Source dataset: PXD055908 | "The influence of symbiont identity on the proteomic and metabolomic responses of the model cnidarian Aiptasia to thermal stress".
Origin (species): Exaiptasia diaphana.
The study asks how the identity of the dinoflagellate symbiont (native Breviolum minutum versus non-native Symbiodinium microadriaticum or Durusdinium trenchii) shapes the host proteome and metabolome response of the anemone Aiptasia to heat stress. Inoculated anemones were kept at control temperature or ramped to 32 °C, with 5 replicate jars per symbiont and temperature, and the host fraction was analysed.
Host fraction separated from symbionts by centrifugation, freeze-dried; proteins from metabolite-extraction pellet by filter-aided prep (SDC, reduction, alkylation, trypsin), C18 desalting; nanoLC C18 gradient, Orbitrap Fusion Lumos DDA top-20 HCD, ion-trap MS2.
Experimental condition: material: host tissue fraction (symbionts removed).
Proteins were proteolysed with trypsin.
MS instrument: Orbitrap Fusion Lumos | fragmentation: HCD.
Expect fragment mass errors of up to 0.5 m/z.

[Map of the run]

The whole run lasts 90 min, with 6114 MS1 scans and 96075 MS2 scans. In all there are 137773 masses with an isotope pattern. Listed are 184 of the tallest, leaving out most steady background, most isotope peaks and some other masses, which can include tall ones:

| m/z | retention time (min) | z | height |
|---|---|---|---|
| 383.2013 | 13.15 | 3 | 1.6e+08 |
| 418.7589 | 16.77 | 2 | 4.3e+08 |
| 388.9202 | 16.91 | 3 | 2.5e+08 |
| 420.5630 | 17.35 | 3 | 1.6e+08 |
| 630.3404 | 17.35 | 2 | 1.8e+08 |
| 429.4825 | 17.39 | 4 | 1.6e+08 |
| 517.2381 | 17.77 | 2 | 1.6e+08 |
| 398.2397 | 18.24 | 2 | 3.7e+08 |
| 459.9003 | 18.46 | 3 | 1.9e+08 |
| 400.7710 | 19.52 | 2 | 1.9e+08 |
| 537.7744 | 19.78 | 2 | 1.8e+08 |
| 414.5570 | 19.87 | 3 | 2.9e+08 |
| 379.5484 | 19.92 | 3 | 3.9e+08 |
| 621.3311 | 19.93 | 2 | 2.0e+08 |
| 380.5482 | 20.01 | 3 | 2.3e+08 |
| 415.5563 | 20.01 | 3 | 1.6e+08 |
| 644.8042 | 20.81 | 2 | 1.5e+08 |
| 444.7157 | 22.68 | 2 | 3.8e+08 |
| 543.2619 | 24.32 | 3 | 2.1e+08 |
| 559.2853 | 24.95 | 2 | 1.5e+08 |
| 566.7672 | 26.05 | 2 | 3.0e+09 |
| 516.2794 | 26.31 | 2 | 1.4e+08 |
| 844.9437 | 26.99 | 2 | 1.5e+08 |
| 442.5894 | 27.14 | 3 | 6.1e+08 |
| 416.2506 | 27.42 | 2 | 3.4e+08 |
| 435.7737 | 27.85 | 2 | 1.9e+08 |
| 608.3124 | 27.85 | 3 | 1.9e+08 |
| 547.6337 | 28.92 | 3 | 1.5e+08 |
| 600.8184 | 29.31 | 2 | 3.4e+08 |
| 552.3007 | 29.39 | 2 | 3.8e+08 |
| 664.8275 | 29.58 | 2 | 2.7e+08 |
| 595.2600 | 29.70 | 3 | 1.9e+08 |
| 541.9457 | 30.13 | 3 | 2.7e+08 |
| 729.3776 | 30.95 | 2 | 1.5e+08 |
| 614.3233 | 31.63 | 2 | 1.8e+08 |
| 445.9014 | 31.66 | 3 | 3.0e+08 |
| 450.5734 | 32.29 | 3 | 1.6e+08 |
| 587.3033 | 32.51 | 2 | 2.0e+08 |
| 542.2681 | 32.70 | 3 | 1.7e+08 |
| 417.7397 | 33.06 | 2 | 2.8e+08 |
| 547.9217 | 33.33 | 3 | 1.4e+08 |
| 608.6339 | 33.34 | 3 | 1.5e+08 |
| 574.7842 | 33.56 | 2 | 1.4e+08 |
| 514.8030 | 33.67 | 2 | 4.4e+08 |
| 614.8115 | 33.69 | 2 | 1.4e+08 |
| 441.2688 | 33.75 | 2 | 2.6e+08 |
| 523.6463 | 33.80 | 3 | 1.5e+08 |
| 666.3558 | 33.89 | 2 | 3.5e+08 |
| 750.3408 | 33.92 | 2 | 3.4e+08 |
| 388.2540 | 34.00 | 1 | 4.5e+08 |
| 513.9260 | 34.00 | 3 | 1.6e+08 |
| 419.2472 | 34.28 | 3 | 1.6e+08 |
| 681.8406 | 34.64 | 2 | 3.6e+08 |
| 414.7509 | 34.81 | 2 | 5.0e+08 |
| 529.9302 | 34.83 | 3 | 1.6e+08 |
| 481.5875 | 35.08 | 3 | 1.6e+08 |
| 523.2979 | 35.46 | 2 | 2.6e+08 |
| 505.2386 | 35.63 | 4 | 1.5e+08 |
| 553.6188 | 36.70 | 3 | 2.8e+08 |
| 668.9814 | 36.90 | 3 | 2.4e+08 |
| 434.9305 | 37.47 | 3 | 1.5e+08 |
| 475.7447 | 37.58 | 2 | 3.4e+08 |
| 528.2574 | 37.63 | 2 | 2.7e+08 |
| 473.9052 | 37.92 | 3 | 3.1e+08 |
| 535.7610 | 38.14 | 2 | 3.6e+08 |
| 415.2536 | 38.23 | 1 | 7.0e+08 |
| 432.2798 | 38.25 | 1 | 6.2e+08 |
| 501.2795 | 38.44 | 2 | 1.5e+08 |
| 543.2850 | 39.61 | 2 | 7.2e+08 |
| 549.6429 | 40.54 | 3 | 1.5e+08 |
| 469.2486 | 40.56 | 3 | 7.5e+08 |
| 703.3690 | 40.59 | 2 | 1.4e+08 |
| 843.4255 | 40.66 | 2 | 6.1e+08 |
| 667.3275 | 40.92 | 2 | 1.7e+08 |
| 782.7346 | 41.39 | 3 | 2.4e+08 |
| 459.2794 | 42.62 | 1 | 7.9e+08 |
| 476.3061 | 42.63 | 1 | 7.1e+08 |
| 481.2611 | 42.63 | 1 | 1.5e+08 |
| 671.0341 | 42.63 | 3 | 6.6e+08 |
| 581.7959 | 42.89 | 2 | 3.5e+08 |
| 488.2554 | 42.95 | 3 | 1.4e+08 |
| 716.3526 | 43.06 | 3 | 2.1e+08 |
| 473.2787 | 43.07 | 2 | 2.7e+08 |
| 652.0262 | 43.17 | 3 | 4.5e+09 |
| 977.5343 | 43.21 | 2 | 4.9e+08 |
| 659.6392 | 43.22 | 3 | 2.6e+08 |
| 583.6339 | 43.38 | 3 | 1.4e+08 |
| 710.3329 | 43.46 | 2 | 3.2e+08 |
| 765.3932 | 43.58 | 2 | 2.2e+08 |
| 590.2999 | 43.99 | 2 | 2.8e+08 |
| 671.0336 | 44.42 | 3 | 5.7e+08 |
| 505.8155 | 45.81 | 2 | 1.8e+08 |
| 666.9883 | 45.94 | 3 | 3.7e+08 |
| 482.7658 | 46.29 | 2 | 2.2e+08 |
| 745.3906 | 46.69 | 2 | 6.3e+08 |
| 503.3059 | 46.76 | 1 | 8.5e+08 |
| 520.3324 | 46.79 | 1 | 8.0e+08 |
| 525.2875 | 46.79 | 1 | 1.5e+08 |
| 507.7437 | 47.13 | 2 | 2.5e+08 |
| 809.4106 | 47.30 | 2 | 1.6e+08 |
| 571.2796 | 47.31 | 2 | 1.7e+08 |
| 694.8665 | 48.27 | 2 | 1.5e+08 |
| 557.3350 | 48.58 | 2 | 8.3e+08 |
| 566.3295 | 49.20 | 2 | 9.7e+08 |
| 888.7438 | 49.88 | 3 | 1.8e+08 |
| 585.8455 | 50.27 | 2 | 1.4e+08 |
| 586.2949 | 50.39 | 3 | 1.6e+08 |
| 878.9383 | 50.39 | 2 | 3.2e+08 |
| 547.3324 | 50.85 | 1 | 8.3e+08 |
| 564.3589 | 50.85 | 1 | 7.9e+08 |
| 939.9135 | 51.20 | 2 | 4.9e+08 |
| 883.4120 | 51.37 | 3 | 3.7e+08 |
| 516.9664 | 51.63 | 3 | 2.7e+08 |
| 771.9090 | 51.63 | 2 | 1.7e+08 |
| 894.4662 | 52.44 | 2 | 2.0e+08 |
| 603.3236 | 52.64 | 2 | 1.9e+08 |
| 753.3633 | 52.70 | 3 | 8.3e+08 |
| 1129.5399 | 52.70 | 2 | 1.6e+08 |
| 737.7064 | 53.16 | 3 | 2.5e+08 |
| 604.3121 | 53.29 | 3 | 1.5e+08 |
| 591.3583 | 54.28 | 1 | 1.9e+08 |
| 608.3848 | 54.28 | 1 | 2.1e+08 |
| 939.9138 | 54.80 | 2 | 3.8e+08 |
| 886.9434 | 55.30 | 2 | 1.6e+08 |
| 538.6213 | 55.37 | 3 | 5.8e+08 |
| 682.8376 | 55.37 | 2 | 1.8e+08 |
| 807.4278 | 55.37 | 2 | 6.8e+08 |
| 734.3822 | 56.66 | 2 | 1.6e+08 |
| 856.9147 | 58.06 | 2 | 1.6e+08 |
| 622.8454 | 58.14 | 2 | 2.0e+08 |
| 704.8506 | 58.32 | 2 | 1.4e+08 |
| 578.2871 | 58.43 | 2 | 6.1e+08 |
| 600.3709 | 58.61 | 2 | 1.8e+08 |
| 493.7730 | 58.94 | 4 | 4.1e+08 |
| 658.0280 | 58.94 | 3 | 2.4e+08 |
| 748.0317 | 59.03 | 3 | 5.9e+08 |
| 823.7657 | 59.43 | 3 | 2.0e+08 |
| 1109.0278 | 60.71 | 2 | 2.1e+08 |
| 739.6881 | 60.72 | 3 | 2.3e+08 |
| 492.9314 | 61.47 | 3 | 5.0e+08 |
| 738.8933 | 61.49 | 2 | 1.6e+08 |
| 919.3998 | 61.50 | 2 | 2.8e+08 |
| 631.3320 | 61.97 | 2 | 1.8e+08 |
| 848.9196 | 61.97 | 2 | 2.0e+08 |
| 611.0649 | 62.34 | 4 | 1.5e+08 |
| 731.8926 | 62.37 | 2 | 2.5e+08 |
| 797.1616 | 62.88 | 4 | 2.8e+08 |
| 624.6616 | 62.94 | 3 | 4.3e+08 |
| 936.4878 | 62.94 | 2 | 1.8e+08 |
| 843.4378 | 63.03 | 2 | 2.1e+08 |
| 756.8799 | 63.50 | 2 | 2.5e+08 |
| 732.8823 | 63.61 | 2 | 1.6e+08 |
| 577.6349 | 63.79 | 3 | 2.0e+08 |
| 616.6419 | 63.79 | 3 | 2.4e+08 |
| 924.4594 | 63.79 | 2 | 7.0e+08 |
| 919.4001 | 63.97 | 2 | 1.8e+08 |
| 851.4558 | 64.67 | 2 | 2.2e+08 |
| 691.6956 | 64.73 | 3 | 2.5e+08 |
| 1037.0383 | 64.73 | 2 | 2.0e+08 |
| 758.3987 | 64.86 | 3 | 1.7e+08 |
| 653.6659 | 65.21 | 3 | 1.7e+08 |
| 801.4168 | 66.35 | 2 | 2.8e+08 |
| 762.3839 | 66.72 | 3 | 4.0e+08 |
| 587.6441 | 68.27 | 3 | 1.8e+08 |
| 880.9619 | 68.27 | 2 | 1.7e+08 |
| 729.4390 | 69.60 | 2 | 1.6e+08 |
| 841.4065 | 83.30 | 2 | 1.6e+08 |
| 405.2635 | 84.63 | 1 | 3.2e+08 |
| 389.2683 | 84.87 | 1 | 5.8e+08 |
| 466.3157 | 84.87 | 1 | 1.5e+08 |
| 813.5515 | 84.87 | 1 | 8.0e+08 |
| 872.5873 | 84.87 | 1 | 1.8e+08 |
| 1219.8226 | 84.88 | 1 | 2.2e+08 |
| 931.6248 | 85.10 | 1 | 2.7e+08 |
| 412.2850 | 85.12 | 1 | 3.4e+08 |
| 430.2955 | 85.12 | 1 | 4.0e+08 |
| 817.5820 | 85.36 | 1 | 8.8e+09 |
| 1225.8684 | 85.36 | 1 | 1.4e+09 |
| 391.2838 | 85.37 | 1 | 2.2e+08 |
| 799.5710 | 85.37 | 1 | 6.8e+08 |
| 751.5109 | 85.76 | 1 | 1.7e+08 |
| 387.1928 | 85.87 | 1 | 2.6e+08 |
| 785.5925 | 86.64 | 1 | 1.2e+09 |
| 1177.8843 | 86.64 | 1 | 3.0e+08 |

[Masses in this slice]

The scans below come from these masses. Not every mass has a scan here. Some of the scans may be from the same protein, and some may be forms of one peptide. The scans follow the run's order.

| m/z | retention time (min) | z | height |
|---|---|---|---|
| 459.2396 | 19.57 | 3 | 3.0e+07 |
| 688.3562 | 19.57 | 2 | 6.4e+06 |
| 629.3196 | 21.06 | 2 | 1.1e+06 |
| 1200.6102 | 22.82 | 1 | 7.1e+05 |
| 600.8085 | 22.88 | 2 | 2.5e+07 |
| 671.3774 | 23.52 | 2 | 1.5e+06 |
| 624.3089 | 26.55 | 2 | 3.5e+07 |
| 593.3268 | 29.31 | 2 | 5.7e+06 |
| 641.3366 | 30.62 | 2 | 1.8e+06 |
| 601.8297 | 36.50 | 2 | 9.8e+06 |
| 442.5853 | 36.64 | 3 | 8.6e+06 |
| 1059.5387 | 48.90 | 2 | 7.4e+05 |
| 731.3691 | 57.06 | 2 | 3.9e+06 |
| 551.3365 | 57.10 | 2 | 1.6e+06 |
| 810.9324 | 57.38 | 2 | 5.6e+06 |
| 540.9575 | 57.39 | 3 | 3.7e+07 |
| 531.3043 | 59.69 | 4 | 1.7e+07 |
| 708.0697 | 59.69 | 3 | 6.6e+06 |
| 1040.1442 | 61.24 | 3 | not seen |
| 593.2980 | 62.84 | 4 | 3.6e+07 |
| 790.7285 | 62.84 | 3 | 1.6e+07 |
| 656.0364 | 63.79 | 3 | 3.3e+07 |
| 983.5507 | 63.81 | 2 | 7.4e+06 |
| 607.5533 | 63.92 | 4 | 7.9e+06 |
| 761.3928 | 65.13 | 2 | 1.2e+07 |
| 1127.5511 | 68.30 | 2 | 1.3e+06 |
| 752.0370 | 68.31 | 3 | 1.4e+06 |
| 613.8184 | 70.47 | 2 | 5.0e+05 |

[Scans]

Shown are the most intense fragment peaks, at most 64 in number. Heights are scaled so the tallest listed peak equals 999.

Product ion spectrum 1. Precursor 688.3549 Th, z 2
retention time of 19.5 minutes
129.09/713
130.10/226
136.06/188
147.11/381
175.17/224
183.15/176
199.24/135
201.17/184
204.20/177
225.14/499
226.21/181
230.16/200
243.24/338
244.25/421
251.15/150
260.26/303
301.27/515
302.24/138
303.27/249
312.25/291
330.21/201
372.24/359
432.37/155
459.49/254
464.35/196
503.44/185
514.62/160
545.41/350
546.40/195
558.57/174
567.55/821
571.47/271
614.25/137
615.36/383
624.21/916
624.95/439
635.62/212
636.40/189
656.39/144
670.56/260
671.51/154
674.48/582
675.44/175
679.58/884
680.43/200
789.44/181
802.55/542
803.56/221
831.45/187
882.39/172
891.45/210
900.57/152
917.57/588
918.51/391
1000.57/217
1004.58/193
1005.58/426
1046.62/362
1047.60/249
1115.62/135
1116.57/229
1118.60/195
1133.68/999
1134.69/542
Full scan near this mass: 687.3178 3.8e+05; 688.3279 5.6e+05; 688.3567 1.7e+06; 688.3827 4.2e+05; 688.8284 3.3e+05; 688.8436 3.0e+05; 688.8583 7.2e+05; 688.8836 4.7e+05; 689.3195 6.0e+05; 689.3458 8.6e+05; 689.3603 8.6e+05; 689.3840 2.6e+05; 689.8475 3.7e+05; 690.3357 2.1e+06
Top candidate: [+42.0106]-SISEDKELERK
Match confidence: 0.99
Source protein: EF-hand domain-containing protein (A0A913X2K3)
Ion assignments: {"y1-H2O": 129.09, "y1": 147.11, "b2-H2O": 225.14, "b2": 243.24, "y2": 303.27, "b3-H2O": 312.25, "b3": 330.21, "y3": 432.37, "y7++": 459.49, "y4": 545.41, "y9++": 567.55, "y10++": 624.21, "y5-H2O": 656.39, "y5": 674.48, "y5 isotope": 675.44, "precursor-H2O++": 679.58, "y6": 802.55, "y6 isotope": 803.56, "b7": 831.45, "y7-NH3": 900.57, "y7": 917.57, "y7 isotope": 918.51, "y8": 1046.62, "y8 isotope": 1047.60, "y9-H2O": 1115.62, "y9-NH3": 1116.57, "y9": 1133.68, "y9 isotope": 1134.69}

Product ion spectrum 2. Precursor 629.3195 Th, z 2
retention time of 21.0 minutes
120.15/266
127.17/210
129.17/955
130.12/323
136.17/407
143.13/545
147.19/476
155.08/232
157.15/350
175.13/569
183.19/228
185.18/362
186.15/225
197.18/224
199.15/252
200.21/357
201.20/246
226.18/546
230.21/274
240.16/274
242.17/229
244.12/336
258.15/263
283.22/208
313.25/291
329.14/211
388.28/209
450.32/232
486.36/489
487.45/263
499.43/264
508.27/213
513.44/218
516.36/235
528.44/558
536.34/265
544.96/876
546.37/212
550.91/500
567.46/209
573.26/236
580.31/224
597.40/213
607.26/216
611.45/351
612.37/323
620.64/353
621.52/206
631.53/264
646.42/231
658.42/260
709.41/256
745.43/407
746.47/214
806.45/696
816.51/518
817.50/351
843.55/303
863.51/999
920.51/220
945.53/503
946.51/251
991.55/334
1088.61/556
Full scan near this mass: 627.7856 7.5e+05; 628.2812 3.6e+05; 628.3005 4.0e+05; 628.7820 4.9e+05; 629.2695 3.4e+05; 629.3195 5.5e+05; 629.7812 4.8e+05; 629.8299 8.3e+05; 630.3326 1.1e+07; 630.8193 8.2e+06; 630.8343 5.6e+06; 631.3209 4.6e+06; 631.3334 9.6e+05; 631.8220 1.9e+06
Top candidate: IAQEASD[+57.0215]PLEK
Match confidence: 0.90
Source protein: EF-hand domain-containing protein (A0A913X2K3)
Ion assignments: {"y1-H2O": 129.17, "y1": 147.19, "a2": 157.15, "b2": 185.18, "y2-H2O": 258.15, "b3": 313.25, "y4": 486.36, "b5": 513.44, "precursor-H2O++": 620.64, "y5": 658.42, "y6": 745.43, "y6 isotope": 746.47, "y7": 816.51, "y7 isotope": 817.50, "y8": 945.53, "y8 isotope": 946.51}

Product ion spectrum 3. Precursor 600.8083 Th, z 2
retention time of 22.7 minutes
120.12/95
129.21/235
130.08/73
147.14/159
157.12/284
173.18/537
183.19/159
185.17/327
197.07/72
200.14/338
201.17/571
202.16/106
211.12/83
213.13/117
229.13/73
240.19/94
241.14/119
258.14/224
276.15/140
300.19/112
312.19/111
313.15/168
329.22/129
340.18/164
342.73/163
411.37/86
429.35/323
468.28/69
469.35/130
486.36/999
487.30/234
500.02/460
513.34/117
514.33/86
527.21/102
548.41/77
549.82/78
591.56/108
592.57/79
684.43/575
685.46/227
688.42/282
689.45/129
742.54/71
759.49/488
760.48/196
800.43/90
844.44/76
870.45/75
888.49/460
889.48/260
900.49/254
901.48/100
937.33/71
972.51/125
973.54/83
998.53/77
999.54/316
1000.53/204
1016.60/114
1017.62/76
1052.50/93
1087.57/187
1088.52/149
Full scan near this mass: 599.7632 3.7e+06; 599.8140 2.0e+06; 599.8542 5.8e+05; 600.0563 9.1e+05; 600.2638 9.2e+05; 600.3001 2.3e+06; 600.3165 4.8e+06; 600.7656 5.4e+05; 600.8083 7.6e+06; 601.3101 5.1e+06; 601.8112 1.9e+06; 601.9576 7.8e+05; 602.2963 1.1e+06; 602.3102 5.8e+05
Compared with scan 2, the neutral mass is about 57.02 Da lighter. Shared peaks include that scan's b2, b3, b5, y1 and y4. Shifted by that mass: that scan's y6 to 688.42, y7 to 759.49, y8 to 888.49.
Top candidate: IAQEASDPLEK
Match confidence: 0.99
Source protein: EF-hand domain-containing protein (A0A913X2K3)
Ion assignments: {"y1-H2O": 129.21, "y1": 147.14, "a2": 157.12, "b2": 185.17, "y2": 276.15, "b3": 313.15, "y4-H2O": 468.28, "y4-NH3": 469.35, "y4": 486.36, "y4 isotope": 487.30, "b5": 513.34, "y6": 688.42, "y6 isotope": 689.45, "y7-NH3": 742.54, "y7": 759.49, "y7 isotope": 760.48, "y8-H2O": 870.45, "y8": 888.49, "y8 isotope": 889.48, "y9-H2O": 998.53, "y9-NH3": 999.54, "y9-NH3 isotope": 1000.53, "y9": 1016.60, "y9 isotope": 1017.62, "y10": 1087.57, "y10 isotope": 1088.52}

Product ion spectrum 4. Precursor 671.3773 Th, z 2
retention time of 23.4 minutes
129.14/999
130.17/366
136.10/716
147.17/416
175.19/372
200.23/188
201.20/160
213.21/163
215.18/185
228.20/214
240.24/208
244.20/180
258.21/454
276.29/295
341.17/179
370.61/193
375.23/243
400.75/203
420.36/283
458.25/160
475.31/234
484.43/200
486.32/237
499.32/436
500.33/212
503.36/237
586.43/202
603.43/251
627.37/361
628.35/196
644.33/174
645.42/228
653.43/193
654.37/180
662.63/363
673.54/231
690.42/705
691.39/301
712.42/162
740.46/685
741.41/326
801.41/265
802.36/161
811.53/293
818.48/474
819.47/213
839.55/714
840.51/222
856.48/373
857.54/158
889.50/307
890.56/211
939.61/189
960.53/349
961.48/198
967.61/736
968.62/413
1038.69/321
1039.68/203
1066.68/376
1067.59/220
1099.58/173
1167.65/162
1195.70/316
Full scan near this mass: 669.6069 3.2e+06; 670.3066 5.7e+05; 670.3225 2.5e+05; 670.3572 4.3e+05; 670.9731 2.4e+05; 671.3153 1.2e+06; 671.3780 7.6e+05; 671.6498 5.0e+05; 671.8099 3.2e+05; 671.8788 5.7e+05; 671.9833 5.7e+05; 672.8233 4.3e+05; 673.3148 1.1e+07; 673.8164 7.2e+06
Top candidate: RINDQLVQVEK
Match confidence: 0.98
Source protein: Glutamate carboxypeptidase 2 (A0A913XF47)
Ion assignments: {"a1": 129.14, "y1": 147.17, "y2-H2O": 258.21, "y2": 276.29, "y3": 375.23, "b7++": 420.36, "b8++": 484.43, "y4-NH3": 486.32, "b4": 499.32, "y4": 503.36, "b5": 627.37, "b5 isotope": 628.35, "precursor-H2O++": 662.63, "b6": 740.46, "b6 isotope": 741.41, "a7": 811.53, "b7": 839.55, "b7 isotope": 840.51, "a8": 939.61, "b8": 967.61, "b8 isotope": 968.62, "b9": 1066.68, "b9 isotope": 1067.59, "y10-H2O": 1167.65, "b10": 1195.70}

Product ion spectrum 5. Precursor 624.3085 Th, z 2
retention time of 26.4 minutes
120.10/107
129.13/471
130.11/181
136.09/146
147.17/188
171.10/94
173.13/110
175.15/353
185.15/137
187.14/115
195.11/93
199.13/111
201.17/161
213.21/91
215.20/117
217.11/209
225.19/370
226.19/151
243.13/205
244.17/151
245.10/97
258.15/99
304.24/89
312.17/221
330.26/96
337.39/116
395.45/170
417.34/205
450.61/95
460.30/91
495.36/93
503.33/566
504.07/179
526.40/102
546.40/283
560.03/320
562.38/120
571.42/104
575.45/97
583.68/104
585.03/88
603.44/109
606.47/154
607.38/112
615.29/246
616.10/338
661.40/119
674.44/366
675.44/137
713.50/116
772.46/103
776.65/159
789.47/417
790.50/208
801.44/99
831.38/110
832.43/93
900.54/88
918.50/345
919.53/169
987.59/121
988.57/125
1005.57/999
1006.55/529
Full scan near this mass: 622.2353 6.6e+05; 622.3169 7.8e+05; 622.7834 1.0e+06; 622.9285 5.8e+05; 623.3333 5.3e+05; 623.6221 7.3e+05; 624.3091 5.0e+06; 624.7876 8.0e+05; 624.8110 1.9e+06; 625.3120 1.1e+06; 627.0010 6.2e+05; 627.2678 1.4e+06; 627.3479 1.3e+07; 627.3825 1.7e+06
Against scan 1, this peptide measures about 128.09 Da lighter. Shared peaks include scan 1's b2, b3 and b7. Moved by the same mass: that scan's y2 to 175.15 (y1 here), y3 to 304.24 (y2 here), y4 to 417.34 (y3 here), y5 to 546.40 (y4 here), y6 to 674.44 (y5 here).
Top candidate: [+42.0106]-SISEDKELER
Match confidence: 0.99
Source protein: EF-hand domain-containing protein (A0A913X2K3)
Ion assignments: {"b1": 130.11, "y1": 175.15, "a2": 215.20, "b2-H2O": 225.19, "b2": 243.13, "y2": 304.24, "b3-H2O": 312.17, "b3": 330.26, "y6++": 395.45, "y3": 417.34, "y8++": 503.33, "y4": 546.40, "y9++": 560.03, "precursor-H2O++": 615.29, "y5": 674.44, "y5 isotope": 675.44, "y6-NH3": 772.46, "y6": 789.47, "y6 isotope": 790.50, "b7": 831.38, "y7": 918.50, "y7 isotope": 919.53, "y8": 1005.57, "y8 isotope": 1006.55}

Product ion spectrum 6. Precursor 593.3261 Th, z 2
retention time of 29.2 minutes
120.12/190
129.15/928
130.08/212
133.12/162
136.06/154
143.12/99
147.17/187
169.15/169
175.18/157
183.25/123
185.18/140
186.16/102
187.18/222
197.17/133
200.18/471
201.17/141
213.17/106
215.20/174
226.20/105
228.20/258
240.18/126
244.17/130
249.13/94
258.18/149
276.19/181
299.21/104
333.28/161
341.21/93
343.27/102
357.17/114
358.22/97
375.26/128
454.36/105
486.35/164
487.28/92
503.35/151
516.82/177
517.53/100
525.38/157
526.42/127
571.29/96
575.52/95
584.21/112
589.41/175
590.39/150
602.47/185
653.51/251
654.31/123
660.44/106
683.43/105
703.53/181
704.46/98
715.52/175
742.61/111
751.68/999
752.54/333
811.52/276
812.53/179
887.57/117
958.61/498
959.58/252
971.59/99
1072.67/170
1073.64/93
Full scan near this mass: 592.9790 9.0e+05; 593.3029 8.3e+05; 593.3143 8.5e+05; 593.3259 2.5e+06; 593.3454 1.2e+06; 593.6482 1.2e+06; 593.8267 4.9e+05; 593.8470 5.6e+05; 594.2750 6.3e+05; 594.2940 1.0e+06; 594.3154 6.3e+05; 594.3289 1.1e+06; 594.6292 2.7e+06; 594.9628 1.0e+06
Against scan 4, this peptide measures about 156.10 Da lighter. Shared peaks include scan 4's y1, y2, y3 and y4. Moved by the same mass: that scan's b4 to 343.27 (b3 here), b7 to 683.43 (b6 here), b8 to 811.52 (b7 here).
Top candidate: INDQLVQVEK
Match confidence: 0.99
Source protein: Glutamate carboxypeptidase 2 (A0A913XF47)
Ion assignments: {"y1-H2O": 129.15, "y1": 147.17, "a2": 200.18, "b2": 228.20, "y2-H2O": 258.18, "y2": 276.19, "b3": 343.27, "y3": 375.26, "b4-NH3": 454.36, "y4-NH3": 486.35, "y4": 503.35, "y5": 602.47, "b6": 683.43, "y6": 715.52, "b7": 811.52, "b7 isotope": 812.53, "y8": 958.61, "y8 isotope": 959.58, "y9": 1072.67, "y9 isotope": 1073.64}

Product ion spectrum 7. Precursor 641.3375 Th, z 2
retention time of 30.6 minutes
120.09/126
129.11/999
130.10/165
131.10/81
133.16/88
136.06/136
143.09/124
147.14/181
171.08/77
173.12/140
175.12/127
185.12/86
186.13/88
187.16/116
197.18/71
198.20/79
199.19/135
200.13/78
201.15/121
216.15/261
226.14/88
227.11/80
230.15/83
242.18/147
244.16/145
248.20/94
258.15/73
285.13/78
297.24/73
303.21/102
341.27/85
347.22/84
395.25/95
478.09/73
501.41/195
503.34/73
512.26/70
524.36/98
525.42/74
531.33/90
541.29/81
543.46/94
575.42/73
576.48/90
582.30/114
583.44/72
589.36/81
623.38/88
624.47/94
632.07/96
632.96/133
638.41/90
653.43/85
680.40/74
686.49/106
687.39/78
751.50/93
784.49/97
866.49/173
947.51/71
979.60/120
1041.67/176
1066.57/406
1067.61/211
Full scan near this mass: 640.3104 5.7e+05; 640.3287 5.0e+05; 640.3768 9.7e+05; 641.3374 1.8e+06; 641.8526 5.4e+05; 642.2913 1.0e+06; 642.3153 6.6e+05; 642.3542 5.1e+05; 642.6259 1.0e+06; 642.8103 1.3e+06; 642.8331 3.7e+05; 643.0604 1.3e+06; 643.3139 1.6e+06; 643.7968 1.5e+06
Top candidate: SKSLDINEFTK
Match confidence: 0.99
Source protein: EF-hand domain-containing protein (A0A913X2K3)
Ion assignments: {"imm F": 120.09, "y1-H2O": 129.11, "y1": 147.14, "b2-H2O": 198.20, "b2-NH3": 199.19, "b2": 216.15, "y2-H2O": 230.15, "y2": 248.20, "b3-H2O": 285.13, "b3": 303.21, "y3": 395.25, "a5": 503.34, "y4": 524.36, "b5": 531.33, "y5": 638.41, "y6": 751.50, "y7": 866.49, "y8": 979.60, "y9": 1066.57, "y9 isotope": 1067.61}

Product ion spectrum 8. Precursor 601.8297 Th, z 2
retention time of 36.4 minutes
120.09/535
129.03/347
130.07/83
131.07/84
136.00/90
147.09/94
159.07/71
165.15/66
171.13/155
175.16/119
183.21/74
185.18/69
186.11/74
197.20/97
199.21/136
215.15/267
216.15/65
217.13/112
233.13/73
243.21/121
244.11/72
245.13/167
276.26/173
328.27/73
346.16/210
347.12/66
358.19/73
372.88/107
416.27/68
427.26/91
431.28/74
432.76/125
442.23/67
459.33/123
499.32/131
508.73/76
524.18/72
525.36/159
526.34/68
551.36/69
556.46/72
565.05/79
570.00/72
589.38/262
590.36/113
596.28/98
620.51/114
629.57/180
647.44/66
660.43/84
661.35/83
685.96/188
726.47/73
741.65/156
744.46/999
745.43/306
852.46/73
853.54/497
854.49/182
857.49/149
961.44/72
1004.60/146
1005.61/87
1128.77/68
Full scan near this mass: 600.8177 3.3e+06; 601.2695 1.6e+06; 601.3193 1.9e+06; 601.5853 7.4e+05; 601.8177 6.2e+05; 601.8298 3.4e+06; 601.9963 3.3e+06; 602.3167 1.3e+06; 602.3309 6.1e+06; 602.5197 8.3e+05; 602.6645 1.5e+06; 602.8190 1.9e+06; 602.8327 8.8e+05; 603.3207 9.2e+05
Top candidate: TPFLPSTGVQR
Match confidence: 0.99
Source protein: Glutamate carboxypeptidase 2 (A0A913XF47)
Ion assignments: {"imm F": 120.09, "a2": 171.13, "y1": 175.16, "b2": 199.21, "b3-H2O": 328.27, "b3": 346.16, "y7++": 372.88, "a4": 431.28, "y4 or b4": 459.33, "y10++": 551.36, "b5": 556.46, "y6": 647.44, "y7": 744.46, "y7 isotope": 745.43, "y8": 857.49, "y9": 1004.60, "y9 isotope": 1005.61}

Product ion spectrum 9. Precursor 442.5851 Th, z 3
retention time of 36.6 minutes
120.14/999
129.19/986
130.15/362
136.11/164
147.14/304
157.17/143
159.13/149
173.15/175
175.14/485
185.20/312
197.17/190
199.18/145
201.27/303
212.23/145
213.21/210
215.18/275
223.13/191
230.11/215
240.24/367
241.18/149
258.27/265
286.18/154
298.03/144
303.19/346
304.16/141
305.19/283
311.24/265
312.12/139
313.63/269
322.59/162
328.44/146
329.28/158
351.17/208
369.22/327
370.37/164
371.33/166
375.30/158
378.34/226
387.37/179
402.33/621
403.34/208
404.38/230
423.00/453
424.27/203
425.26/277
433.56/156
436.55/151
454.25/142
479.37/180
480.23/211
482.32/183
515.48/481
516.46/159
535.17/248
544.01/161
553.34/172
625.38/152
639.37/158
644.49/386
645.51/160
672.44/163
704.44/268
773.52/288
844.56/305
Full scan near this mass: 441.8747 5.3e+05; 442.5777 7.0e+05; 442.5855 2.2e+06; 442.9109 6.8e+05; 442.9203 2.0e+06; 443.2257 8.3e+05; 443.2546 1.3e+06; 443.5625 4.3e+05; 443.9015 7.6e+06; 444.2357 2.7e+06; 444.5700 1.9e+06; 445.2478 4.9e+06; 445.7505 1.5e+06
Top candidate: [-17.0265]-QKELAEELVKR
Match confidence: 0.99
Source protein: Glutamate carboxypeptidase 2 (A0A913XF47)
Ion assignments: {"y1-H2O": 157.17, "y1": 175.14, "b3++": 185.20, "a2": 212.23, "b2-NH3": 223.13, "b2": 240.24, "y2": 303.19, "b3": 369.22, "y6++": 387.37, "y3": 402.33, "y3 isotope": 403.34, "y7++": 423.00, "y8++": 479.37, "b4": 482.32, "y4": 515.48, "y4 isotope": 516.46, "y9++": 544.01, "b5": 553.34, "y5": 644.49, "y5 isotope": 645.51, "y6": 773.52, "y7": 844.56}

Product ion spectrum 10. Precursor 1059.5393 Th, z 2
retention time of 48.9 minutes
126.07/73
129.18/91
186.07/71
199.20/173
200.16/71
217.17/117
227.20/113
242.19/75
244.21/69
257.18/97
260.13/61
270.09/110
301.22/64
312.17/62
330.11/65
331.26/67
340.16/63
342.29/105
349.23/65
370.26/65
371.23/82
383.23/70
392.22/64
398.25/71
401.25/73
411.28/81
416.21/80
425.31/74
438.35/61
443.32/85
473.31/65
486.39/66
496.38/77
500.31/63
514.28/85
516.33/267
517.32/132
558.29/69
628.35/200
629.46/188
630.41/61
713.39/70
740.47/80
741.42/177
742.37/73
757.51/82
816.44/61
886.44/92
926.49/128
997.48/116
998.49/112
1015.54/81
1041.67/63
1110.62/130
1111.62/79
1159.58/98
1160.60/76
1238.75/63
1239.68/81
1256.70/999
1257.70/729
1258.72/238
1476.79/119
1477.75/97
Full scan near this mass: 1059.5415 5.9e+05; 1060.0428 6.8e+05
Top candidate: LIDTAQGYPGSEEQIGQAIK
Match confidence: 0.99
Source protein: ShKT domain-containing protein (A0A913Y3A5)
Ion assignments: {"y1-H2O": 129.18, "a2": 199.20, "b2": 227.20, "y2-H2O": 242.19, "y2": 260.13, "y3": 331.26, "b3": 342.29, "b4-H2O": 425.31, "b4": 443.32, "a5": 486.39, "b5-H2O": 496.38, "b5": 514.28, "y5": 516.33, "y6": 629.46, "y6 isotope": 630.41, "y7-NH3": 740.47, "y7": 757.51, "y8": 886.44, "y9-H2O": 997.48, "y9": 1015.54, "y11": 1159.58, "y11 isotope": 1160.60, "y12-H2O": 1238.75, "y12-NH3": 1239.68, "y12": 1256.70, "y12 isotope": 1257.70, "y14": 1476.79, "y14 isotope": 1477.75}

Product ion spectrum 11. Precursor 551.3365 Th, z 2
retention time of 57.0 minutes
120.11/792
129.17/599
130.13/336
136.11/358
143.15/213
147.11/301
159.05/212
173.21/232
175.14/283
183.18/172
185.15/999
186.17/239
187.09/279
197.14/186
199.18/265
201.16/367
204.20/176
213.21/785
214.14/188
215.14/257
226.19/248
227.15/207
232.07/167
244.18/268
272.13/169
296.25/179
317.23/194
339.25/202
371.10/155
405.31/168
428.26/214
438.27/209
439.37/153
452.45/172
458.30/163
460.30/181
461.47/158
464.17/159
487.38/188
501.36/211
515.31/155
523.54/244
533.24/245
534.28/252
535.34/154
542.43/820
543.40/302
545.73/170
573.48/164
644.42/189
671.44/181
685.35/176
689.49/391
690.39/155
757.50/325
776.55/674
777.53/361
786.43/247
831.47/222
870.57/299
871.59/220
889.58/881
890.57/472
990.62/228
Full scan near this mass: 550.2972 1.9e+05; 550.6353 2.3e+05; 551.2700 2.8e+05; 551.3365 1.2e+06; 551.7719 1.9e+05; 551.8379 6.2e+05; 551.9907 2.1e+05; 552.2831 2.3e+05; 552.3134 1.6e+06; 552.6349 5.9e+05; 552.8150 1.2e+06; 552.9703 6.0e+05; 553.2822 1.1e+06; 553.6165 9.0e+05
Top candidate: VLLSFPQIGK
Match confidence: 0.99
Source protein: Glutamate carboxypeptidase 2 (A0A913XF47)
Ion assignments: {"imm F": 120.11, "y1-H2O": 129.17, "y1": 147.11, "a2": 185.15, "y2": 204.20, "b2": 213.21, "y3": 317.23, "y6": 689.49, "y6 isotope": 690.39, "y7": 776.55, "y7 isotope": 777.53, "a8": 870.57, "y8": 889.58, "y8 isotope": 890.57}

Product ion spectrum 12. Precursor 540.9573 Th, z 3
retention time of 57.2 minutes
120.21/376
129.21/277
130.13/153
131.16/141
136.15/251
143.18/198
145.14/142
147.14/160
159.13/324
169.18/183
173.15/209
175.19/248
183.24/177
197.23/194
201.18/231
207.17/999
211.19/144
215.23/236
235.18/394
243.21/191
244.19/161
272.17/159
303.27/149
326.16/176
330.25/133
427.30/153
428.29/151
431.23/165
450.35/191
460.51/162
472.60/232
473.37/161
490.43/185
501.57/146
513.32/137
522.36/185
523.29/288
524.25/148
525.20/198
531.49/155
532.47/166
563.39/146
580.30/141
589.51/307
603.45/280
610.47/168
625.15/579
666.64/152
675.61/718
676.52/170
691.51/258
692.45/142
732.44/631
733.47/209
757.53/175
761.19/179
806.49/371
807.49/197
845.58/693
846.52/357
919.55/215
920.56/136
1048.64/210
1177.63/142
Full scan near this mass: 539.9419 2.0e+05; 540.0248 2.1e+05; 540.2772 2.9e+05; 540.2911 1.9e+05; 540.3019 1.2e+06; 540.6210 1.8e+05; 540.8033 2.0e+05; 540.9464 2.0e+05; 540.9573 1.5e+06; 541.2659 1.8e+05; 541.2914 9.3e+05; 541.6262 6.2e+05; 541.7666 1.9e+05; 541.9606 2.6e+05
Top candidate: TGLTAEEIDQLFKR
Match confidence: 0.99
Source protein: EF-hand domain-containing protein (A0A913X2K3)
Ion assignments: {"imm F": 120.21, "b2": 159.13, "y1": 175.19, "b3": 272.17, "y2": 303.27, "y3": 450.35, "y7++": 460.51, "y4": 563.39, "y9++": 589.51, "y10++": 625.15, "y11++": 675.61, "y5": 691.51, "y5 isotope": 692.45, "y6": 806.49, "y6 isotope": 807.49, "y7": 919.55, "y7 isotope": 920.56, "y8": 1048.64, "y9": 1177.63}

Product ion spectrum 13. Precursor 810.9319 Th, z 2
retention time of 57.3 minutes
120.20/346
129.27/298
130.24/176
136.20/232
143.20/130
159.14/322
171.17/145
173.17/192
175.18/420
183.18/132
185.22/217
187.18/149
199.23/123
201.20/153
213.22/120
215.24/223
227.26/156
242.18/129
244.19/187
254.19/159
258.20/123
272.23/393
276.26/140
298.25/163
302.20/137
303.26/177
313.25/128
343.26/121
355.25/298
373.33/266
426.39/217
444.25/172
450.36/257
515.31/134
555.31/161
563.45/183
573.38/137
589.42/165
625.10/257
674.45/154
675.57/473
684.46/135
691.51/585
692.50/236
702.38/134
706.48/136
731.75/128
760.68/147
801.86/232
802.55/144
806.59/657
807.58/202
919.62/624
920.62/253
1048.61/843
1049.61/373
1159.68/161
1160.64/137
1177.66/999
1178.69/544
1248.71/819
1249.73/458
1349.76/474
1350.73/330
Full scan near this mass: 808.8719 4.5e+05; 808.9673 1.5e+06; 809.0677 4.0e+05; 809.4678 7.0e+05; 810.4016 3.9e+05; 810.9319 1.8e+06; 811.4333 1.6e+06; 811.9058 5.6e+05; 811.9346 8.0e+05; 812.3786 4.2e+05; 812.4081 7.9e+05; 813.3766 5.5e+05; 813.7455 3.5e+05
Same neutral mass as scan 12, in a different charge state and at about the same time. Recurring here: scan 12's y5, y6, y7, y8, y9, y9++, y10++ and y11++.
Top candidate: TGLTAEEIDQLFKR
Match confidence: 0.99
Source protein: EF-hand domain-containing protein (A0A913X2K3)
Ion assignments: {"imm F": 120.20, "b2": 159.14, "y1": 175.18, "a3": 244.19, "b3-H2O": 254.19, "b3": 272.23, "y2": 303.26, "b4-H2O": 355.25, "b4": 373.33, "b5-H2O": 426.39, "b5": 444.25, "y3": 450.36, "b6-H2O": 555.31, "y4": 563.45, "b6": 573.38, "y9++": 589.42, "y10++": 625.10, "y5-NH3": 674.45, "y11++": 675.57, "b7-H2O": 684.46, "y5": 691.51, "y5 isotope": 692.50, "b7": 702.38, "y13++": 760.68, "precursor-H2O++": 801.86, "y6": 806.59, "y6 isotope": 807.58, "y7": 919.62, "y7 isotope": 920.62, "y8": 1048.61, "y8 isotope": 1049.61, "y9-H2O": 1159.68, "y9": 1177.66, "y9 isotope": 1178.69, "y10": 1248.71, "y10 isotope": 1249.73, "y11": 1349.76, "y11 isotope": 1350.73}

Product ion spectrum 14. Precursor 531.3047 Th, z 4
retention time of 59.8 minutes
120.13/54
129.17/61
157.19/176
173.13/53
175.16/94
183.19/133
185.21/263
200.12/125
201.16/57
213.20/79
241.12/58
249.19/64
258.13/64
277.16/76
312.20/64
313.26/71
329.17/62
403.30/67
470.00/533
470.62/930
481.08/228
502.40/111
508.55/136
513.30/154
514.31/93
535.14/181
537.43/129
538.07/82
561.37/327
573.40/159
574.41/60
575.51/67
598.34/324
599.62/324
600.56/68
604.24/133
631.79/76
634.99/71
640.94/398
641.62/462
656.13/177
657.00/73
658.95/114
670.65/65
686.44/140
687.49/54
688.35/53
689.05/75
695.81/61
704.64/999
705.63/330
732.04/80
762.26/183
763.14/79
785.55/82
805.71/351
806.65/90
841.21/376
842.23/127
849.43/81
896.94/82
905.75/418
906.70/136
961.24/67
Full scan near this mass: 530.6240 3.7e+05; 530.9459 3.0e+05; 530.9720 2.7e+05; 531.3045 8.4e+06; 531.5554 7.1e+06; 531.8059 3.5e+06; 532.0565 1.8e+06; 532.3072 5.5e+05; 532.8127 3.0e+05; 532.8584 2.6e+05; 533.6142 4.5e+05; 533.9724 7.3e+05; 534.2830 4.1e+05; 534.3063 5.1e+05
Top candidate: IAQEASDPLEKLQAALLRR
Match confidence: 0.99
Source protein: EF-hand domain-containing protein (A0A913X2K3)
Ion assignments: {"y1": 175.16, "b2": 185.21, "y12+++": 470.00, "y13+++": 508.55, "b5": 513.30, "y9++": 535.14, "y14+++": 537.43, "y15+++": 561.37, "y10++": 599.62, "y16+++": 604.24, "y11++": 656.13, "y12++": 704.64, "y13++": 762.26, "y14++": 805.71, "y15++": 841.21, "y16++": 905.75}

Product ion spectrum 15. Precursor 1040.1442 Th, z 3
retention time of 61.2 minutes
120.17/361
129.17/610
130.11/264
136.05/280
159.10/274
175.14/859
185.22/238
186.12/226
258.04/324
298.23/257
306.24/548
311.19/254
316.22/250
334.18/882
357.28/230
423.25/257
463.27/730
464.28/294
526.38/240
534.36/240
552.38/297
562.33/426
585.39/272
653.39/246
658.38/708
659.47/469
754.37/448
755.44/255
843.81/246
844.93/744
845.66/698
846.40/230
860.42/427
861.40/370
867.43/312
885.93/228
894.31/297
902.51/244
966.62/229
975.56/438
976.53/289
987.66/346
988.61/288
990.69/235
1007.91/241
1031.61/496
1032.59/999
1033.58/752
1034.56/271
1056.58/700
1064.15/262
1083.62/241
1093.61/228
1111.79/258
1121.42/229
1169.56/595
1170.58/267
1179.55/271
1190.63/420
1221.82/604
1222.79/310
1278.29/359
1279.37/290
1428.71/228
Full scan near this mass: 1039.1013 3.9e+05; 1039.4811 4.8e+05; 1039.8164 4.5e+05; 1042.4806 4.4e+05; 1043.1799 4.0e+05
Top candidate: no confident match

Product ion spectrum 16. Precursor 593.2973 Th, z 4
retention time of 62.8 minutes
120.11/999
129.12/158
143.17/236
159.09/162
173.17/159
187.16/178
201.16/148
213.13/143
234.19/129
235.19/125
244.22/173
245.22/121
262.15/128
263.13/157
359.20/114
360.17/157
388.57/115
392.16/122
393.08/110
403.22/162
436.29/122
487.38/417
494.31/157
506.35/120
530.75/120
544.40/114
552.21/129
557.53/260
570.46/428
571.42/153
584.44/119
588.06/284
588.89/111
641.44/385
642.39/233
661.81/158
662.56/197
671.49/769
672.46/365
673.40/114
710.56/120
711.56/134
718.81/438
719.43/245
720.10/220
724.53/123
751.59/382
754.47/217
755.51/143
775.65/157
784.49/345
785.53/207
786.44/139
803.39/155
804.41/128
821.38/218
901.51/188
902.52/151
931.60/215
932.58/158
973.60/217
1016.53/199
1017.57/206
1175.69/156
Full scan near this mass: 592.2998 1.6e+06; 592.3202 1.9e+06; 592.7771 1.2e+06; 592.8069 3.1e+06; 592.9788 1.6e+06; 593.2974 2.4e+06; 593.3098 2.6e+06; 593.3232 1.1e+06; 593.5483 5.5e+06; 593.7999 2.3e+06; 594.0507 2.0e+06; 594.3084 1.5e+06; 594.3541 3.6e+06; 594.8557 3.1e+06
Top candidate: FDKDNGGSLNFDEFLTGLRPK
Match confidence: 0.99
Source protein: EF-hand domain-containing protein (A0A913X2K3)
Ion assignments: {"imm F": 120.11, "y1-H2O": 129.12, "y2": 244.22, "b2": 263.13, "b4": 506.35, "y5": 570.46, "y5 isotope": 571.42, "y11++": 661.81, "y6": 671.49, "y6 isotope": 672.46, "b13-H2O++": 711.56, "y12++": 718.81, "y13++": 775.65, "y7": 784.49, "y7 isotope": 785.53, "b8-H2O": 803.39, "b8": 821.38, "y8": 931.60, "y8 isotope": 932.58, "y10": 1175.69}

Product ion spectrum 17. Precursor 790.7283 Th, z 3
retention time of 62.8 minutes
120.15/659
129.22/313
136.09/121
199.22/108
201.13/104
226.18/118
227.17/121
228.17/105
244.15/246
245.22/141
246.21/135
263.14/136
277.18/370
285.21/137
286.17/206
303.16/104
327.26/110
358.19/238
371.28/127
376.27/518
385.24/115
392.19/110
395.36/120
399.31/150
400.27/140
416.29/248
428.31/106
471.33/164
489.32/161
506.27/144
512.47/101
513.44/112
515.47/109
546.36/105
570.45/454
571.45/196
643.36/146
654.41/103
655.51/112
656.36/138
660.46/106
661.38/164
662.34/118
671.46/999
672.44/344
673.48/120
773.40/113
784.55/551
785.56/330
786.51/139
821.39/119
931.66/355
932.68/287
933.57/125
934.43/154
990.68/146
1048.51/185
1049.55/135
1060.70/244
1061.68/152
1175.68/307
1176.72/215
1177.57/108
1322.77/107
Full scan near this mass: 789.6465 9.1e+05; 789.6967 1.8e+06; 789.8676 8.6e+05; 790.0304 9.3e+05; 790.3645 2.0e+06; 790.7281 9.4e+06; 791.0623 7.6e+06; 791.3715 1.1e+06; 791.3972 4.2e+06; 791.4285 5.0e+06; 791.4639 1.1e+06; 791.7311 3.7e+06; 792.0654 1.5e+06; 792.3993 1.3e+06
The same neutral mass as scan 16, at another charge and at about the same time. The peaks in common include scan 16's b4, b8, y2, y5, y6, y7, y8 and y10.
Top candidate: FDKDNGGSLNFDEFLTGLRPK
Match confidence: 0.99
Source protein: EF-hand domain-containing protein (A0A913X2K3)
Ion assignments: {"imm F": 120.15, "y1-H2O": 129.22, "y2-H2O": 226.18, "y2-NH3": 227.17, "y2": 244.15, "b2": 263.14, "y3": 400.27, "b4-NH3": 489.32, "b4": 506.27, "y4": 513.44, "y14+++": 546.36, "y5": 570.45, "y5 isotope": 571.45, "y6-NH3": 654.41, "y6": 671.46, "y6 isotope": 672.44, "y7": 784.55, "y7 isotope": 785.56, "b8": 821.39, "y8": 931.66, "b9": 934.43, "y18++": 990.68, "b10": 1048.51, "b10 isotope": 1049.55, "y9": 1060.70, "y9 isotope": 1061.68, "y10": 1175.68, "y10 isotope": 1176.72, "y11": 1322.77}

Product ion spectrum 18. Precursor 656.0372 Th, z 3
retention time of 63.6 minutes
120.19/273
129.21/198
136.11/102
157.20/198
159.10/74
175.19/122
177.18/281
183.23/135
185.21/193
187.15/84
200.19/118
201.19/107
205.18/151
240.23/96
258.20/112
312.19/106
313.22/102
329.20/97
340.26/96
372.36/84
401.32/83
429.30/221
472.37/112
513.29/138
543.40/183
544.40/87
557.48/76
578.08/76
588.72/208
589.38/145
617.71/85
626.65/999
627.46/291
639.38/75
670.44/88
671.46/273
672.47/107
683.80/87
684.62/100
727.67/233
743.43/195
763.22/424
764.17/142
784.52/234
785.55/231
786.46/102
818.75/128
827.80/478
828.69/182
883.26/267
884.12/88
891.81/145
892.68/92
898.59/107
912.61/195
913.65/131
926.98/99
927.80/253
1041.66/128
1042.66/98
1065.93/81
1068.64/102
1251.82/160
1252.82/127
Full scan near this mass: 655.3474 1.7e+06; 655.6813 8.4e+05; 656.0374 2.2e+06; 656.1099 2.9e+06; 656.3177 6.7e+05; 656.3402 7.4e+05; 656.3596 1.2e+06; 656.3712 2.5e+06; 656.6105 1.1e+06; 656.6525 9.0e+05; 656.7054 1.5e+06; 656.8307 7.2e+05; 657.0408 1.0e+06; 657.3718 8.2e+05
Compared with scan 14, the neutral mass is about 156.10 Da lighter. Shared peaks include scan 14's b2, b5 and y1. Moved by the same mass, divided by the ion's charge: that scan's y11++ to 578.08 (y10++ here), y12++ to 626.65 (y11++ here), y13++ to 683.80 (y12++ here), y14++ to 727.67 (y13++ here), y15++ to 763.22 (y14++ here).
Top candidate: IAQEASDPLEKLQAALLR
Match confidence: 0.99
Source protein: EF-hand domain-containing protein (A0A913X2K3)
Ion assignments: {"y1": 175.19, "b2": 185.21, "y3": 401.32, "y4": 472.37, "b5": 513.29, "y5": 543.40, "y5 isotope": 544.40, "y10++": 578.08, "y11++": 626.65, "b12-H2O++": 639.38, "y6": 671.46, "y6 isotope": 672.47, "y12++": 683.80, "y13++": 727.67, "y14++": 763.22, "y7": 784.52, "y15++": 827.80, "y16++": 891.81, "y8": 912.61, "y8 isotope": 913.65, "y17++": 926.98, "y9": 1041.66, "y9 isotope": 1042.66, "y11": 1251.82, "y11 isotope": 1252.82}

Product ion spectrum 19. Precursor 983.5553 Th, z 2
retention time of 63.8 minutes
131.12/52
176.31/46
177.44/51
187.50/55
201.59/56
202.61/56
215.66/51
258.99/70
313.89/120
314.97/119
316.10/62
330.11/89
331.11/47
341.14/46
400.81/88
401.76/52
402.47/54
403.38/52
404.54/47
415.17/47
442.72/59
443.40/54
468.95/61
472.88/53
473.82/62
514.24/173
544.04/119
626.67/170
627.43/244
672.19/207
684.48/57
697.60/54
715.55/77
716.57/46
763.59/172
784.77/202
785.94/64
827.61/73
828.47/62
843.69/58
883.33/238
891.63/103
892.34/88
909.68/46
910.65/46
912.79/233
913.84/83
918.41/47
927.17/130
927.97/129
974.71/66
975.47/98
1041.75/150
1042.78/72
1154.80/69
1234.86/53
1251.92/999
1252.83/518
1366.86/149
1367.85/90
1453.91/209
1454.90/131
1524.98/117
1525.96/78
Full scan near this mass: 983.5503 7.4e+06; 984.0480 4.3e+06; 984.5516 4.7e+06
The same neutral mass as scan 18, at another charge and at about the same time. Shared peaks include scan 18's y7, y8, y9, y11, y11++, y15++, y16++ and y17++.
Top candidate: IAQEASDPLEKLQAALLR
Match confidence: 0.99
Source protein: EF-hand domain-containing protein (A0A913X2K3)
Ion assignments: {"y11++": 626.67, "b7": 715.55, "b7 isotope": 716.57, "y7": 784.77, "y7 isotope": 785.94, "y15++": 827.61, "y16++": 891.63, "y8": 912.79, "y8 isotope": 913.84, "y17++": 927.17, "precursor-H2O++": 974.71, "precursor-NH3++": 975.47, "y9": 1041.75, "y9 isotope": 1042.78, "y10": 1154.80, "y11-NH3": 1234.86, "y11": 1251.92, "y11 isotope": 1252.83, "y12": 1366.86, "y12 isotope": 1367.85, "y13": 1453.91, "y13 isotope": 1454.90, "y14": 1524.98, "y14 isotope": 1525.96}

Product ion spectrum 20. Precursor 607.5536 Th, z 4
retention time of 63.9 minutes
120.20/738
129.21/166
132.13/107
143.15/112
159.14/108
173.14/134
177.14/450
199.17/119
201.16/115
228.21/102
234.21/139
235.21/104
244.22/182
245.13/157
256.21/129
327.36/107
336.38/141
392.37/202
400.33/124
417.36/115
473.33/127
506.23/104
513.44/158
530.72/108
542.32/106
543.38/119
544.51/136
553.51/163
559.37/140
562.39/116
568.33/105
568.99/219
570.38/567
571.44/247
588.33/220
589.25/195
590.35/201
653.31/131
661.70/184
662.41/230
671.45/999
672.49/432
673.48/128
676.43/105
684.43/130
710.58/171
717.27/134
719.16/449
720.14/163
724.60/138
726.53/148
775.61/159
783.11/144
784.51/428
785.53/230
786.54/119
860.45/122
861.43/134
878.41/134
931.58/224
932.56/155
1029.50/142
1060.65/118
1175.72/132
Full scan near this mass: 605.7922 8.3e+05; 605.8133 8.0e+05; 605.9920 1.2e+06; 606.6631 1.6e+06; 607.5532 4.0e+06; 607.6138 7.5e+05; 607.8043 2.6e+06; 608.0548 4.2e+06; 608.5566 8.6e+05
Top candidate: no reliable match

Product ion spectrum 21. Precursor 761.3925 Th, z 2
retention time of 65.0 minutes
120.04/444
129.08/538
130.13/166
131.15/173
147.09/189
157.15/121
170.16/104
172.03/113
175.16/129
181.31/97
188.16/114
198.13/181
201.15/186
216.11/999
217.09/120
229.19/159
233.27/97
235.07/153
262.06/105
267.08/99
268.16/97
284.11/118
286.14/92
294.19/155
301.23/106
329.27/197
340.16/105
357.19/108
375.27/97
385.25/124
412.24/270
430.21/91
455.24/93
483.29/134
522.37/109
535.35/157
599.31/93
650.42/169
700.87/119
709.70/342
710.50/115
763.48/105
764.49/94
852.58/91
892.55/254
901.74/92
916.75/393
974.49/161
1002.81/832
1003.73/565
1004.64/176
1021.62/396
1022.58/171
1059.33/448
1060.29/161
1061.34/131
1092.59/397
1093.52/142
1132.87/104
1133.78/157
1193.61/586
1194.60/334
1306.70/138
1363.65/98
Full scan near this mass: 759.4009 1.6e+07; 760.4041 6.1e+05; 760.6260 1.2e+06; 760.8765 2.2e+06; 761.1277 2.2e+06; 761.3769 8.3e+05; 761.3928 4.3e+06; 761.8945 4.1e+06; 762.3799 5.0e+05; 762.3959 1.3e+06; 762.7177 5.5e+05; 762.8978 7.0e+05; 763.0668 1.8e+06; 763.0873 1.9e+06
Top candidate: [+57.0215]-TGLTAEEIDQLFK
Match confidence: 0.70
Source protein: EF-hand domain-containing protein (A0A913X2K3), if the peptide is right
Ion assignments: {"imm F": 120.04, "y1-H2O": 129.08, "a1": 131.15, "y1": 147.09, "a2": 188.16, "b2-H2O": 198.13, "b2": 216.11, "y2": 294.19, "a3": 301.23, "b3": 329.27, "b4-H2O": 412.24, "b4": 430.21, "b5-H2O": 483.29, "y4": 535.35, "y5": 650.42, "y6": 763.48, "y7": 892.55, "y8": 1021.62, "y8 isotope": 1022.58, "y9": 1092.59, "y9 isotope": 1093.52, "y10": 1193.61, "y10 isotope": 1194.60, "y11": 1306.70, "y12": 1363.65}

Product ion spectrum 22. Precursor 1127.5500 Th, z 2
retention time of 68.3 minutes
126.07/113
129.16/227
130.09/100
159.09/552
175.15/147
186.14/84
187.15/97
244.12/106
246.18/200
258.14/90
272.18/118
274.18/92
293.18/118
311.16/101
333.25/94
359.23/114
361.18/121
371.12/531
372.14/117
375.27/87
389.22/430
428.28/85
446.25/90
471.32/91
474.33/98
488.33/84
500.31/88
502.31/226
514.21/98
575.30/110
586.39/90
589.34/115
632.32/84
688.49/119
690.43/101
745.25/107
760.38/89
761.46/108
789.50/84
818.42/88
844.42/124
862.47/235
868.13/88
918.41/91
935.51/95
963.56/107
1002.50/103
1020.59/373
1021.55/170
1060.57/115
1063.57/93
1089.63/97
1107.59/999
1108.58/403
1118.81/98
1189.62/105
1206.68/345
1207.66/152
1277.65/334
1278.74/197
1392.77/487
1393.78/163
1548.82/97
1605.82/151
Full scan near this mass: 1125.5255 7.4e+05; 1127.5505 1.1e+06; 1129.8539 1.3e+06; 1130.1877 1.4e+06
Top candidate: DSWIFGGVDAVSGTTATTEIAR
Match confidence: 0.99
Source protein: Glutamate carboxypeptidase 2 (A0A913XF47)
Ion assignments: {"imm W": 159.09, "y1 or a2": 175.15, "y2": 246.18, "y3": 359.23, "a3": 361.18, "b3-H2O": 371.12, "b3-H2O isotope": 372.14, "b3": 389.22, "y4-NH3": 471.32, "a4": 474.33, "y4": 488.33, "b4": 502.31, "y5": 589.34, "b5-NH3": 632.32, "y6": 690.43, "y7": 761.46, "b8-H2O": 844.42, "b8 or y8": 862.47, "y18-H2O++": 868.13, "y9": 963.56, "y10-H2O": 1002.50, "y10": 1020.59, "y10 isotope": 1021.55, "y11-H2O": 1089.63, "y11": 1107.59, "y11 isotope": 1108.58, "precursor-H2O++": 1118.81, "y12-NH3": 1189.62, "y12": 1206.68, "y12 isotope": 1207.66, "y13": 1277.65, "y13 isotope": 1278.74, "y14": 1392.77, "y14 isotope": 1393.78, "y16": 1548.82, "y17": 1605.82}

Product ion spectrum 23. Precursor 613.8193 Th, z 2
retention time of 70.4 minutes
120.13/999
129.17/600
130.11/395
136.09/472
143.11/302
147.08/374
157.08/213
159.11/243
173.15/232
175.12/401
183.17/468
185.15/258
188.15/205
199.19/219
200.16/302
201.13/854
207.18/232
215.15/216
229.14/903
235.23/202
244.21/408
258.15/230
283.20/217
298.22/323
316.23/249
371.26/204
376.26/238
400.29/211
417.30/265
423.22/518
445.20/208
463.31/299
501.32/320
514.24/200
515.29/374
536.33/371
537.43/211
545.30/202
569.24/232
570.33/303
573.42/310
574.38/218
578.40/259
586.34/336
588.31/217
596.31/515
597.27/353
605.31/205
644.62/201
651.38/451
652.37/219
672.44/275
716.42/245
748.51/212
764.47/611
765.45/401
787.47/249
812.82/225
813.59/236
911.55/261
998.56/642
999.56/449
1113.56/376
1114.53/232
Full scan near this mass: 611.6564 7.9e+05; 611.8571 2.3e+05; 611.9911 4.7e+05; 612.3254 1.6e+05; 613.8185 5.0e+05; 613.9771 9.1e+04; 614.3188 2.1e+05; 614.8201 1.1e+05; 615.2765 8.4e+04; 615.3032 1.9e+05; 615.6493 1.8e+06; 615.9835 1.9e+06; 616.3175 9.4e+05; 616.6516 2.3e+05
Top candidate: LDSFLDIFEK
Match confidence: 0.99
Source protein: ShKT domain-containing protein (A0A913Y3A5)
Ion assignments: {"imm F": 120.13, "y1-H2O": 129.17, "y1": 147.08, "a2": 201.13, "b2": 229.14, "y2-H2O": 258.15, "b3-H2O": 298.22, "b3": 316.23, "y3": 423.22, "b4-H2O": 445.20, "b4": 463.31, "y4": 536.33, "y5": 651.38, "y5 isotope": 652.37, "y6": 764.47, "y7": 911.55, "y8": 998.56, "y8 isotope": 999.56, "y9": 1113.56, "y9 isotope": 1114.53}

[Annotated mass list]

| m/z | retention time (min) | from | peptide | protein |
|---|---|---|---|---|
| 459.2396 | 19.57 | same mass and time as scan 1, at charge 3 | [+42.0106]-SISEDKELERK | EF-hand domain-containing protein (A0A913X2K3) |
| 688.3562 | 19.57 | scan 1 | [+42.0106]-SISEDKELERK | EF-hand domain-containing protein (A0A913X2K3) |
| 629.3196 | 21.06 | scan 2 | IAQEASD[+57.0215]PLEK | EF-hand domain-containing protein (A0A913X2K3) |
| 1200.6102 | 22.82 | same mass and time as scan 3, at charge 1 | IAQEASDPLEK | EF-hand domain-containing protein (A0A913X2K3) |
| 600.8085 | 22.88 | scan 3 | IAQEASDPLEK | EF-hand domain-containing protein (A0A913X2K3) |
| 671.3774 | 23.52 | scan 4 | RINDQLVQVEK | Glutamate carboxypeptidase 2 (A0A913XF47) |
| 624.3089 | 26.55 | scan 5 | [+42.0106]-SISEDKELER | EF-hand domain-containing protein (A0A913X2K3) |
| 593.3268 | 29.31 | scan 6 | INDQLVQVEK | Glutamate carboxypeptidase 2 (A0A913XF47) |
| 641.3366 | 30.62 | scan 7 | SKSLDINEFTK | EF-hand domain-containing protein (A0A913X2K3) |
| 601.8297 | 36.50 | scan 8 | TPFLPSTGVQR | Glutamate carboxypeptidase 2 (A0A913XF47) |
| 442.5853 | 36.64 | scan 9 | [-17.0265]-QKELAEELVKR | Glutamate carboxypeptidase 2 (A0A913XF47) |
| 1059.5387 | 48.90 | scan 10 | LIDTAQGYPGSEEQIGQAIK | ShKT domain-containing protein (A0A913Y3A5) |
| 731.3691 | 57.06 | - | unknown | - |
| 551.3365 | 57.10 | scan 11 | VLLSFPQIGK | Glutamate carboxypeptidase 2 (A0A913XF47) |
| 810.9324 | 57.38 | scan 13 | TGLTAEEIDQLFKR | EF-hand domain-containing protein (A0A913X2K3) |
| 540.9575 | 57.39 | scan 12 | TGLTAEEIDQLFKR | EF-hand domain-containing protein (A0A913X2K3) |
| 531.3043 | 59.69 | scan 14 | IAQEASDPLEKLQAALLRR | EF-hand domain-containing protein (A0A913X2K3) |
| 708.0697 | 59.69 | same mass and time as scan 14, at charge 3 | IAQEASDPLEKLQAALLRR | EF-hand domain-containing protein (A0A913X2K3) |
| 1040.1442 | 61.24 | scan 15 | unknown | - |
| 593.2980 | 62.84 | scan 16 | FDKDNGGSLNFDEFLTGLRPK | EF-hand domain-containing protein (A0A913X2K3) |
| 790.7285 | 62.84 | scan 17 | FDKDNGGSLNFDEFLTGLRPK | EF-hand domain-containing protein (A0A913X2K3) |
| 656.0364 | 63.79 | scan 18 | IAQEASDPLEKLQAALLR | EF-hand domain-containing protein (A0A913X2K3) |
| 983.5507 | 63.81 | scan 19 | IAQEASDPLEKLQAALLR | EF-hand domain-containing protein (A0A913X2K3) |
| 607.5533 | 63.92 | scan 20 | unknown | - |
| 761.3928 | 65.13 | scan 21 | [+57.0215]-TGLTAEEIDQLFK (uncertain) | EF-hand domain-containing protein (A0A913X2K3), if the peptide is right |
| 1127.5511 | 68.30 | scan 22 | DSWIFGGVDAVSGTTATTEIAR | Glutamate carboxypeptidase 2 (A0A913XF47) |
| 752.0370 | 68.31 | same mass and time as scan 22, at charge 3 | DSWIFGGVDAVSGTTATTEIAR | Glutamate carboxypeptidase 2 (A0A913XF47) |
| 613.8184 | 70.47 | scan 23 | LDSFLDIFEK | ShKT domain-containing protein (A0A913Y3A5) |

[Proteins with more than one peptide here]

- Scans 1, 2, 3, 5, 7, 12, 13, 14, 16, 17, 18 and 19: 8 peptides of EF-hand domain-containing protein (A0A913X2K3). These scans cover residues 2-12, 16-34, 54-64 and 71-105 of its 206 residues. Scan 21 may belong here too.
- Scans 4, 6, 8, 9, 11 and 22: 6 peptides of Glutamate carboxypeptidase 2 (A0A913XF47). These scans cover residues 100-110, 126-135, 257-267, 386-407 and 666-676 of its 750 residues.
- Scans 10 and 23: 2 peptides of ShKT domain-containing protein (A0A913Y3A5). These scans cover residues 125-134 and 390-409 of its 1038 residues.